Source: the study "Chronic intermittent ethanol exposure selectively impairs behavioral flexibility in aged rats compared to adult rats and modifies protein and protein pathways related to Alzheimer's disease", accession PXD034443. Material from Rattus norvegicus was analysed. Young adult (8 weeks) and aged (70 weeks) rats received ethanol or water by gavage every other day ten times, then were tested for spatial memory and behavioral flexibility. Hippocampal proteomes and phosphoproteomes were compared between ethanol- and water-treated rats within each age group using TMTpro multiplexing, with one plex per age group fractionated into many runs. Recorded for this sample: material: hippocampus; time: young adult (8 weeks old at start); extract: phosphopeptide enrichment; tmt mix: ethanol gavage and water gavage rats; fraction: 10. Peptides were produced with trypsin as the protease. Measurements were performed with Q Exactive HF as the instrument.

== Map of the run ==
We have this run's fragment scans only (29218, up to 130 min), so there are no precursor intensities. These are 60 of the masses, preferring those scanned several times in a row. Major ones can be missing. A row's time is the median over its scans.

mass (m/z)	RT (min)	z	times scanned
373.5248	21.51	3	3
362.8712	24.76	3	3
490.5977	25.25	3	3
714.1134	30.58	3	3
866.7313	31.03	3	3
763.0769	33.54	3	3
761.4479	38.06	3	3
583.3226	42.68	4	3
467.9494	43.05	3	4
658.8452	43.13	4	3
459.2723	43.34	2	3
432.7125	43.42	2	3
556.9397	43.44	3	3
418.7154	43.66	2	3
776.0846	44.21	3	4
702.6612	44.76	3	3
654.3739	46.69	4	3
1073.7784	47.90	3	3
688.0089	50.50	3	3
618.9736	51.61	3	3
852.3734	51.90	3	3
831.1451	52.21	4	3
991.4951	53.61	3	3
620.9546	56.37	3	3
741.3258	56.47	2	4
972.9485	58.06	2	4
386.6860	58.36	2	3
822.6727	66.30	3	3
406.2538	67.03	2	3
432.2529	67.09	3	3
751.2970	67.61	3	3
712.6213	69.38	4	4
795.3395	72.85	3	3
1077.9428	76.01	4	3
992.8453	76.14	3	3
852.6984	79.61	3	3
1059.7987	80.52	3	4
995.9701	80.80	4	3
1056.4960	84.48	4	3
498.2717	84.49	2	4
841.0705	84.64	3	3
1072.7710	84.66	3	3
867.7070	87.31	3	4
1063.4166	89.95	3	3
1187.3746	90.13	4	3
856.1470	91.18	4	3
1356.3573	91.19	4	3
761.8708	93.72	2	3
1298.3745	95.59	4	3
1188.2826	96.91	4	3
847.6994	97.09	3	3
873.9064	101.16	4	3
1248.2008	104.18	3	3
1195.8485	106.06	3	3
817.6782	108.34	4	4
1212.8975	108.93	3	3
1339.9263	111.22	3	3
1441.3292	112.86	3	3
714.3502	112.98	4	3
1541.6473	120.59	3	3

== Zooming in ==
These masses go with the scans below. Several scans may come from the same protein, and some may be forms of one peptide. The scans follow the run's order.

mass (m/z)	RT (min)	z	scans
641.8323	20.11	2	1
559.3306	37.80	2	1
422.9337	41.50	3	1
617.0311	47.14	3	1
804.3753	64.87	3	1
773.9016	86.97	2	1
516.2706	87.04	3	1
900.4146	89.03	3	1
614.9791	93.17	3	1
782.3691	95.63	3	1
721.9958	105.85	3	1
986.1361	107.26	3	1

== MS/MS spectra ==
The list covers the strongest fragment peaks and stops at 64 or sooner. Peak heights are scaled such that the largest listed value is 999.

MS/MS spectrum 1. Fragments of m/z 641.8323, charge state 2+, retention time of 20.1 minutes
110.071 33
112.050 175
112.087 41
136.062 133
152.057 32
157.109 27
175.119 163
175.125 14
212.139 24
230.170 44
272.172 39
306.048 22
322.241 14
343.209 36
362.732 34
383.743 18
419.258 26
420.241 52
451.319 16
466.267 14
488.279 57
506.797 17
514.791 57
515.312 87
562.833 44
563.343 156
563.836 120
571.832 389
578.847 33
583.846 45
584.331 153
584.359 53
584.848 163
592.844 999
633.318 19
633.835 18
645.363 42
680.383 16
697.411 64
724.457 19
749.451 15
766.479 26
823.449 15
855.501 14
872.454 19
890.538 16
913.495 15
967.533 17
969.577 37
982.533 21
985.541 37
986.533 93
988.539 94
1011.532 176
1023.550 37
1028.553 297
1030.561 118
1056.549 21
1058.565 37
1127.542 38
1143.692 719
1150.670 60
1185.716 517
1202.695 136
Ions assigned: y1 +R 175.119, y2 +P 272.172, y3 +A 343.209, y6 +PTR 697.411, b2 +[+304.2071]-GG 419.258, y1-18 157.109, y6-17 680.383, y8-98 823.449, b3-98 488.279, parent-98(2+) 592.844, parent-17(2+) 633.318, imm R-17 112.087
Peptide candidates:
* [+304.2071]-GGS[+79.9663]PTRAPR (0.99)
From: Myelin-associated oligodendrocyte basic protein (Mobp, Q63327)

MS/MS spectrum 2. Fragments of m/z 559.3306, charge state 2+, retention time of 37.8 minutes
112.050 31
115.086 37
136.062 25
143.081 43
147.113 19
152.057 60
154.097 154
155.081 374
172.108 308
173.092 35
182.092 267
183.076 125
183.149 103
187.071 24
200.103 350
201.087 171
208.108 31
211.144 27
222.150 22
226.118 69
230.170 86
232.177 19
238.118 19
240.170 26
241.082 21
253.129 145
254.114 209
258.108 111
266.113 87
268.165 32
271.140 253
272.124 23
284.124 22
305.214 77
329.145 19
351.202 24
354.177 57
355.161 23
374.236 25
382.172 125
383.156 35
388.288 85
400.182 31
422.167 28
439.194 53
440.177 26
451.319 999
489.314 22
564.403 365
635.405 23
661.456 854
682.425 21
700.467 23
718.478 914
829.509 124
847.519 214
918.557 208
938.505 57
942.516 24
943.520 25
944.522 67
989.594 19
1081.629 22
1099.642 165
Ions assigned: y1 +K[+304.2071] 451.319, y2 +L 564.403, y3 +P 661.456, y4 +G 718.478, y5 +E 847.519, y6 +A 918.557, y7 +A 989.594, b2 +QA 200.103, b3 +A 271.140, b4 +E 400.182, y4-18 700.467, y5-18 829.509, b2-18 182.092, b2-17 183.076, b3-18 253.129, b3-17 254.114, b4-18 382.172, b4-17 383.156, b5-18 439.194, b5-17 440.177, a2 172.108, internal AA-28 115.086, internal AA 143.081, internal GP 155.081, internal AE-28 173.092, internal PL-28 183.149, internal EG 187.071, internal AE 201.087, internal PL 211.144, internal AEG 258.108, internal EGP-18 266.113, internal GPL 268.165, internal AAE 272.124, internal EGP 284.124, internal AAEG 329.145, internal AEGP 355.161, whole tag 305.214
Peptide candidates:
* QAAEGPLK[+304.2071] (0.99)
From: Glyceraldehyde-3-phosphate dehydrogenase (Gapdh, P04797)

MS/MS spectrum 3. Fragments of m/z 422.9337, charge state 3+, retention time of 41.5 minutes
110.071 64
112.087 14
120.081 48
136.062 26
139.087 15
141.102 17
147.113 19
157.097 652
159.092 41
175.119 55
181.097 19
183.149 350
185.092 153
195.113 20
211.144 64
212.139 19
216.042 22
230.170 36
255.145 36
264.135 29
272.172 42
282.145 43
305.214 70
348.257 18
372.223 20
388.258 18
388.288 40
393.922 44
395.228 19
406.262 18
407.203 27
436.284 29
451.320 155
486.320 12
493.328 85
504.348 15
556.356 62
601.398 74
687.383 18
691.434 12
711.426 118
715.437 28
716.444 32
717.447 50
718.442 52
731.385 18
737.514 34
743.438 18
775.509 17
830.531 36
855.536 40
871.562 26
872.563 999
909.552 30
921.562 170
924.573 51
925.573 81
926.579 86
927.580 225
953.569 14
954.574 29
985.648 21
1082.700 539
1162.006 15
Ions assigned: y1 +R 175.119, y2 +P 272.172, y4 +AK[+304.2071] 775.509, y4(2+) 388.258, y5 +P 872.563, y6 +I 985.648, y6(2+) 493.328, y7 +P 1082.700, y8(3+) +P 393.922, b2 +SP 185.092, b3 +P 282.145, b4 +I 395.228, y2-17 255.145, y5-17 855.536, b3-18 264.135, a2 157.097, internal PI-28 183.149, internal PP 195.113, internal PI 211.144, internal AK[+304.2071] 504.348, internal PAK[+304.2071] 601.398, imm R-17 112.087, whole tag 305.214
Peptide candidates:
* SPPIPAK[+304.2071]PR (0.99)
From: Myelin-associated oligodendrocyte basic protein (Mobp, Q63327)

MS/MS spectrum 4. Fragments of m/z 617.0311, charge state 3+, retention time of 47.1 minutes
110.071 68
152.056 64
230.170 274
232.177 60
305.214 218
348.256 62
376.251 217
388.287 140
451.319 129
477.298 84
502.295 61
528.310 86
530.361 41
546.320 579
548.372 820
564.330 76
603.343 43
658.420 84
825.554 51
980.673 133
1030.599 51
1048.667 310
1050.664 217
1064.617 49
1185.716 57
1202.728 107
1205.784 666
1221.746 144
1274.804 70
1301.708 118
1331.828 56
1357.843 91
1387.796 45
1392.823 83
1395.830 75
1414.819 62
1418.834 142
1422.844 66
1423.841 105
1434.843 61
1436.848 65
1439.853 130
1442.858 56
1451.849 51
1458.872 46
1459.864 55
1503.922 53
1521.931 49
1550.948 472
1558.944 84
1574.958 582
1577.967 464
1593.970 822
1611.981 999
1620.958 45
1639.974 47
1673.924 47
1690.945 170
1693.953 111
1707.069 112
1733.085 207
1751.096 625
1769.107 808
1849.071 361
Ions assigned: y1 +K[+304.2071] 451.319, y2 +P 548.372, y3 +K[+304.2071] 980.673, y5 +PQ 1205.784, b1 +[+304.2071]-A 376.251, b2 +T 477.298, b6 1301.708, y2-18 530.361, y6-98 1274.804, b3-98 546.320, a1 348.256, parent 1849.071, internal PQK[+304.2071] 658.420, whole tag 305.214
Peptide candidates:
* [+304.2071]-ATS[+79.9663]PQK[+304.2071]PK[+304.2071] (0.99)
From: Myelin-associated oligodendrocyte basic protein (Mobp, Q63327)

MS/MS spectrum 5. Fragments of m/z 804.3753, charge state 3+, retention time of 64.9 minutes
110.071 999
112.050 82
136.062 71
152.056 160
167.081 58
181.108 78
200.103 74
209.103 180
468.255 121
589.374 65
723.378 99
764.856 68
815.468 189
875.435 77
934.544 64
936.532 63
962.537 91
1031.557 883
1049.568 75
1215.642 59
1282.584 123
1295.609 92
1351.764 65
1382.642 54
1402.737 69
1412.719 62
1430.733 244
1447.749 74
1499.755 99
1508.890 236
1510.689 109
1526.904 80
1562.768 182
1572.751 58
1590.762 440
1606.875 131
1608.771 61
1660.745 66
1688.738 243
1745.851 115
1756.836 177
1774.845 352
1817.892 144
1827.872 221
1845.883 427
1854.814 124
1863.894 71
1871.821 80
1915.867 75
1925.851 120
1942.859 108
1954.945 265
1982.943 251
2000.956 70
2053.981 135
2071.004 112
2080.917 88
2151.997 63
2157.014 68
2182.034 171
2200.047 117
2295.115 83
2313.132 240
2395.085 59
Ions assigned: y4 468.255, y7 +PSA 723.378, y12 1282.584, b2 +[+304.2071]-RQ 589.374, b4 +PE 815.468, b5 +F 962.537, b10(2+) 764.856, b11 +C[+57.0215] 1688.738, b15 2080.917, b6-98 1031.557, b8-98 1215.642, b8-18 1295.609, b9-18 1382.642, b10-98 1430.733, b10-18 1510.689, b11-98 1590.762, b13-98 1774.845, b13-18 1854.814, b14-98 1845.883, b14-18 1925.851, b15-98 1982.943, b16-98 2053.981, b17-98 2182.034, a5 934.544, a11 1660.745, internal AH-28 181.108, internal AQ 200.103, internal AH 209.103, imm H 110.071
Peptide candidates:
* [+304.2071]-RQPEFS[+79.9663]PSSQC[+57.0215]PSAHAQL (0.95)
From: Isoform 1B of Metabotropic glutamate receptor 1 (Grm1, P23385-2)

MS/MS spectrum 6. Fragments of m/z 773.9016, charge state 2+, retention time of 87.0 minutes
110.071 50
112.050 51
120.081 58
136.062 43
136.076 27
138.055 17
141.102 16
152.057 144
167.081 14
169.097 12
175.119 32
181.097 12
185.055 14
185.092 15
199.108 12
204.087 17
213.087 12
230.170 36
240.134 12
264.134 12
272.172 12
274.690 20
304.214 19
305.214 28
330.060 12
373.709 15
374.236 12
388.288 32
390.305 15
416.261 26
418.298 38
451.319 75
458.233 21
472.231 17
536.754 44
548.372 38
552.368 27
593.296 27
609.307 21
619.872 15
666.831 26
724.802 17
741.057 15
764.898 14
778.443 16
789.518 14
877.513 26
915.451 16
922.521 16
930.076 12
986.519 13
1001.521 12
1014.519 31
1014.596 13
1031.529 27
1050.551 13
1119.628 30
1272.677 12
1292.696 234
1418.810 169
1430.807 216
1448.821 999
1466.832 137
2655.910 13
Ions assigned: y1 +R 175.119, y3 +LQ 416.261, b1 +[+304.2071]-L 418.298, b4 +TMQ 778.443, b5 +V 877.513, y9-98 1031.529, a1 390.305, parent-18(2+) 764.898, whole tag 305.214
Peptide candidates:
* [+304.2071]-LTMQVSS[+79.9663]LQR (0.50)
* [+304.2071]-LTMQVS[+79.9663]SLQR (0.40)
The site of the modification is ambiguous.
From: Protein DEK (Dek, Q6AXS3)

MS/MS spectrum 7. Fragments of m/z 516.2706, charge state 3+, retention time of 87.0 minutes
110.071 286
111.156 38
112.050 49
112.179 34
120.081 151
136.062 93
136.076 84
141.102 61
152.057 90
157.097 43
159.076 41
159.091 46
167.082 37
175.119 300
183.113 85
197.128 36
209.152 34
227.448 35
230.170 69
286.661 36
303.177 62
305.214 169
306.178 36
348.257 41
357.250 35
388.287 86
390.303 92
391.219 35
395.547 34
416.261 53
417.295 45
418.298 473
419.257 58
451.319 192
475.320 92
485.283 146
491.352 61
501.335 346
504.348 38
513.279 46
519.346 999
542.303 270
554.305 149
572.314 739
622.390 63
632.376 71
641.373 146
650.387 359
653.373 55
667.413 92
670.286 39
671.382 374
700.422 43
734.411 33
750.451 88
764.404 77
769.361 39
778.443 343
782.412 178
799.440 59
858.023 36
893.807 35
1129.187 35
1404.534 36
Ions assigned: y1 +R 175.119, y2 +Q 303.177, y3 +L 416.261, y5 +SS[+79.9663] 670.286, y6 +V 769.361, b1 +[+304.2071]-L 418.298, b2 +T 519.346, b3 +M 650.387, b4 +Q 778.443, y4-98 485.283, y5-98 572.314, y5-98(2+) 286.661, y6-98 671.382, y7-98 799.440, b2-18 501.335, b3-18 632.376, a1 390.303, a2 491.352, a3 622.390, a4 750.451, whole tag 305.214
Peptide candidates:
* [+304.2071]-LTMQVSS[+79.9663]LQR (0.95)
From: Protein DEK (Dek, Q6AXS3)

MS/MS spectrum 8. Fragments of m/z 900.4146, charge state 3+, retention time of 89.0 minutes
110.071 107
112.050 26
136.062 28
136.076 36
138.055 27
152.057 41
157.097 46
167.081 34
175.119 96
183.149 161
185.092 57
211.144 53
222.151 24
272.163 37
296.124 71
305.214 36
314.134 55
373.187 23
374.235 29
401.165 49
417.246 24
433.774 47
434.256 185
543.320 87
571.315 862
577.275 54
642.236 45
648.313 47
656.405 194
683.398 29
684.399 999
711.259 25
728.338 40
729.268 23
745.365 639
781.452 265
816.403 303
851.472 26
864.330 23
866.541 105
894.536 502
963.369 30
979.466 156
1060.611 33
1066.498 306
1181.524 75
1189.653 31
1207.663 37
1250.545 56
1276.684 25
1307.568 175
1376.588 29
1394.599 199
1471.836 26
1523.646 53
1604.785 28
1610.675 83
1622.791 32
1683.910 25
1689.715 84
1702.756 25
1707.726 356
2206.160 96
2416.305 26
Ions assigned: y1 +R 175.119, y3 +LE 417.246, y4 +C[+57.0215] 577.275, y5 +A 648.313, y6 +P 745.365, y6(2+) 373.187, y7 +A 816.403, y8 +Y 979.466, y9 +S 1066.498, y10 +N[+0.9840] 1181.524, b1 +[+304.2071]-E 434.256, b2 +H 571.315, b3 +L 684.399, b4 +P 781.452, b5 +L 894.536, b8 +PSE 1207.663, y6-17 728.338, y11-98 1250.545, y12-98 1307.568, y13-98 1394.599, y14-98 1523.646, y15-98 1610.675, y16-98 1707.726, b7-18 1060.611, b8-18 1189.653, b9-18 1276.684, b13-98 1622.791, b13-18 1702.756, a2 543.320, a3 656.405, a5 866.541, internal PS-28 157.097, internal PS-18 167.081, internal LP-28 183.149, internal PS 185.092, internal LP 211.144, internal PSE-18 296.124, internal PSE 314.134, internal PSES 401.165, imm H 110.071, imm Y 136.076, whole tag 305.214
Peptide candidates:
* [+304.2071]-EHLPLPSESGS[+79.9663]N[+0.9840]SYAPAC[+57.0215]LER (0.90)
From: 5-hydroxytryptamine receptor 1A (Htr1a, P19327)

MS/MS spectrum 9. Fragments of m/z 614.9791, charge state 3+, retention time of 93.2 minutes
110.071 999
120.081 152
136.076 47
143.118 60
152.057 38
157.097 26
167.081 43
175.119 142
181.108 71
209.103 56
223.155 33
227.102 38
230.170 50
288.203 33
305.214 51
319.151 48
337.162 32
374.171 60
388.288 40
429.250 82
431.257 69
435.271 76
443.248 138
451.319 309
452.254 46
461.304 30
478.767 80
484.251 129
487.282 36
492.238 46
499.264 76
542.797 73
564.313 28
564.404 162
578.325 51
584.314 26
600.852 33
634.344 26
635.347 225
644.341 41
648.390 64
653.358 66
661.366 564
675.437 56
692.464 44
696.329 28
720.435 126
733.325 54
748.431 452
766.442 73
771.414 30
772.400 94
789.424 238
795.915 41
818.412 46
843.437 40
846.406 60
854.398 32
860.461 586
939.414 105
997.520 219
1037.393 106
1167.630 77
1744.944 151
Ions assigned: y1 +R 175.119, y2 +L 288.203, y3 +F 435.271, y4 +E 564.313, y5 +P 661.366, y6 +Q 789.424, y7 +A 860.461, y8 +H 997.520, y8(2+) 499.264, y10 +GL 1167.630, y10(2+) 584.314, b4 733.325, b5 +L 846.406, b6(2+) +H 492.238, y5-17 644.341, y6-18 771.414, y6-17 772.400, y7-17 843.437, b2-98 431.257, b3-98 578.325, b4-98 635.347, b5-98 748.431, b6-98(2+) 443.248, b7-98(2+) 478.767, b8-98(2+) 542.797, a5 818.412, internal HA-28 181.108, internal HA 209.103, internal PE 227.102, internal HAQ 337.162, internal PEF 374.171, imm H 110.071, imm F 120.081, whole tag 305.214
Peptide candidates:
* [+304.2071]-GS[+79.9663]FGLHAQPEFLR (0.99)
From: Membrane-associated phosphatidylinositol transfer protein 3 (Pitpnm3, M0RDK4)

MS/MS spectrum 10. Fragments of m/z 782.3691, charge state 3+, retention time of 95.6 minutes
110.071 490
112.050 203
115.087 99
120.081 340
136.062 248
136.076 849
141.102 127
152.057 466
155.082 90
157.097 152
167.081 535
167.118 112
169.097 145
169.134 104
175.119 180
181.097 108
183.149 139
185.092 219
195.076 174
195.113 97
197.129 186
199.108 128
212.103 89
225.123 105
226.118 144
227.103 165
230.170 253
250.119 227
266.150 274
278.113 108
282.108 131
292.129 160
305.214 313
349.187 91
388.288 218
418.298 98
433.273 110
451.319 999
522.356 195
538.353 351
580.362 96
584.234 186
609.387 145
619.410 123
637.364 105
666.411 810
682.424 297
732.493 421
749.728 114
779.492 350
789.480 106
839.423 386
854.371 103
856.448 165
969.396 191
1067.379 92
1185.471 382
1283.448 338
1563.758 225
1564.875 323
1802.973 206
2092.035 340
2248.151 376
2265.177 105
Ions assigned: y1 +K[+304.2071] 451.319, y2 +S 538.353, y3 +A 609.387, y4 +G 666.411, y5 +L 779.492, b6 1067.379, b8 +TD 1283.448, b5-98 854.371, b6-98 969.396, b8-98 1185.471, whole tag 305.214
Peptide candidates:
* [+304.2071]-M[+15.9949]SDS[+79.9663]MDTDPSVLGASK[+304.2071] (0.60)
* [+304.2071]-MS[+79.9663]DSM[+15.9949]DTDPSVLGASK[+304.2071] (0.20)
* [+304.2071]-MSDS[+79.9663]M[+15.9949]DTDPSVLGASK[+304.2071] (0.15)
The site of the modification is ambiguous.
From: Ras-related protein Rab-3B (Rab3b, Q63941)

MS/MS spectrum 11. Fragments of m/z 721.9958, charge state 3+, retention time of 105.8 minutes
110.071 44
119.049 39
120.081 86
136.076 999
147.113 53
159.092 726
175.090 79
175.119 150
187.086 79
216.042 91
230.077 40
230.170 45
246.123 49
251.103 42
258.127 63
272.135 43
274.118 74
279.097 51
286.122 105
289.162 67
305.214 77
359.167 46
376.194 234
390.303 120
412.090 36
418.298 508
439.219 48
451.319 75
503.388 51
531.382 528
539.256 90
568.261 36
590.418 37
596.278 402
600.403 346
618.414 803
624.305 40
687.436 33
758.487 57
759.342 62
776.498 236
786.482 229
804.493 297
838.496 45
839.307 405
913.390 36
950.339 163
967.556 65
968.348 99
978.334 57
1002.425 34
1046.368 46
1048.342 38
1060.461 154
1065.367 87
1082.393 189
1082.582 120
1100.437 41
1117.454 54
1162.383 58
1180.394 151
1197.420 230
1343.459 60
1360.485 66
Ions assigned: y1 +R 175.119, y2 +N 289.162, y3 +S 376.194, y4 +Y 539.256, y5 +G 596.278, y6 +Y[+79.9663] 839.307, y7 +E 968.348, y8 +N 1082.393, y9 +D 1197.420, y10 +Y 1360.485, b1 +[+304.2071]-L 418.298, b2 +I 531.382, b3 +S 618.414, b4 +W 804.493, b5 +Y 967.556, b6 +D 1082.582, y2-17 272.135, y3-17 359.167, y7-18 950.339, y8-17 1065.367, y9-17 1180.394, y10-17 1343.459, b3-18 600.403, b4-18 786.482, a1 390.303, a2 503.388, a3 590.418, a4 776.498, internal DN 230.077, internal SW-28 246.123, internal YS 251.103, internal SW 274.118, internal YD 279.097, imm Y 136.076, imm W 159.092, imm Y(ph) 216.042, whole tag 305.214
Peptide candidates:
* [+304.2071]-LISWYDNEY[+79.9663]GYSNR (0.99)
From: Glyceraldehyde-3-phosphate dehydrogenase (Gapdh, P04797)

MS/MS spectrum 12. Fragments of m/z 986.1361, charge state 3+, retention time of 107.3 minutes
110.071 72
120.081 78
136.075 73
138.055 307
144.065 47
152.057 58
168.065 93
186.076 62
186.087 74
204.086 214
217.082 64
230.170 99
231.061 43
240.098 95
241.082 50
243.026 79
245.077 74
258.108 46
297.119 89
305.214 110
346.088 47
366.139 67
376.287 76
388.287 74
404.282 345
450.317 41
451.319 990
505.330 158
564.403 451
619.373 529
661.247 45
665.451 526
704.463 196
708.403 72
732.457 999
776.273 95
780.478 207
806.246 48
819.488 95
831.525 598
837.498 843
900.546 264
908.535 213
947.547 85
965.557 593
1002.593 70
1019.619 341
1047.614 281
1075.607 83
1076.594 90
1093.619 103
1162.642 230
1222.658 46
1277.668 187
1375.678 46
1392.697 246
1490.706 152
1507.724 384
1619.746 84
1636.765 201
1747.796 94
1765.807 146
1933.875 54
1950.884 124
Ions assigned: y1 +K[+304.2071] 451.319, y2 +L 564.403, y3 +T 665.451, y4 +D 780.478, y5 +G 837.498, y6 +A 908.535, y7 +G 965.557, y8 +Q 1093.619, y9 +E 1222.658, b1 +[+304.2071]-V 404.282, b2 +T 505.330, b3 +N 619.373, b4 +I 732.457, b5 +V 831.525, y5-18 819.488, y7-18 947.547, y8-18 1075.607, y8-17 1076.594, b6-98 900.546, b7-98 1047.614, b8-98 1162.642, b9-98 1277.668, b10-98 1392.697, b11-98 1507.724, b12-98 1636.765, b13-98 1765.807, b15-98 1950.884, a1 376.287, a4 704.463, internal QG 186.087, internal DT 217.082, internal DD 231.061, internal EQ-18 240.098, internal DE 245.077, internal EQ 258.108, internal DDD 346.088, imm F 120.081, whole tag 305.214
Peptide candidates:
* [+304.2071]-VTNIVS[+79.9663]FDDDDEEQGAGDTLK[+304.2071] (0.99)
From: Sorting nexin 29 (Tnfrsf17, D3ZKQ8)

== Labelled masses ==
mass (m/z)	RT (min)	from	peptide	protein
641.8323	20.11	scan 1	[+304.2071]-GGS[+79.9663]PTRAPR	Mobp
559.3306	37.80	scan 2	QAAEGPLK[+304.2071]	Gapdh
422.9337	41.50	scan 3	SPPIPAK[+304.2071]PR	Mobp
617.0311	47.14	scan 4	[+304.2071]-ATS[+79.9663]PQK[+304.2071]PK[+304.2071]	Mobp
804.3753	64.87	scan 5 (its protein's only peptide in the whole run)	[+304.2071]-RQPEFS[+79.9663]PSSQC[+57.0215]PSAHAQL	Grm1 (rests on one peptide)
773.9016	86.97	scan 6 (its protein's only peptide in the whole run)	[+304.2071]-LTMQVSS[+79.9663]LQR (site uncertain)	Dek (rests on one peptide)
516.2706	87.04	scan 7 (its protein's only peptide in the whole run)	[+304.2071]-LTMQVSS[+79.9663]LQR	Dek (rests on one peptide)
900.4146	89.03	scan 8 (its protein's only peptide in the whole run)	[+304.2071]-EHLPLPSESGS[+79.9663]N[+0.9840]SYAPAC[+57.0215]LER	Htr1a (rests on one peptide)
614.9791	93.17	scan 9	[+304.2071]-GS[+79.9663]FGLHAQPEFLR	Pitpnm3
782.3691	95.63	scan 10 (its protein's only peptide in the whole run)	[+304.2071]-M[+15.9949]SDS[+79.9663]MDTDPSVLGASK[+304.2071] (site uncertain)	Rab3b (rests on one peptide)
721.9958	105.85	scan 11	[+304.2071]-LISWYDNEY[+79.9663]GYSNR	Gapdh
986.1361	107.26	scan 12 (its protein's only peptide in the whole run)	[+304.2071]-VTNIVS[+79.9663]FDDDDEEQGAGDTLK[+304.2071]	Tnfrsf17 (rests on one peptide)

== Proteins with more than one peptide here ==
- Scans 1, 3 and 4: 3 peptides of Myelin-associated oligodendrocyte basic protein (Mobp, Q63327). These scans cover residues 72-79, 107-115 and 160-168 of its 170 residues.
- Scans 2 and 11: 2 peptides of Glyceraldehyde-3-phosphate dehydrogenase (Gapdh, P04797). These scans cover residues 262-269 and 308-321 of its 333 residues.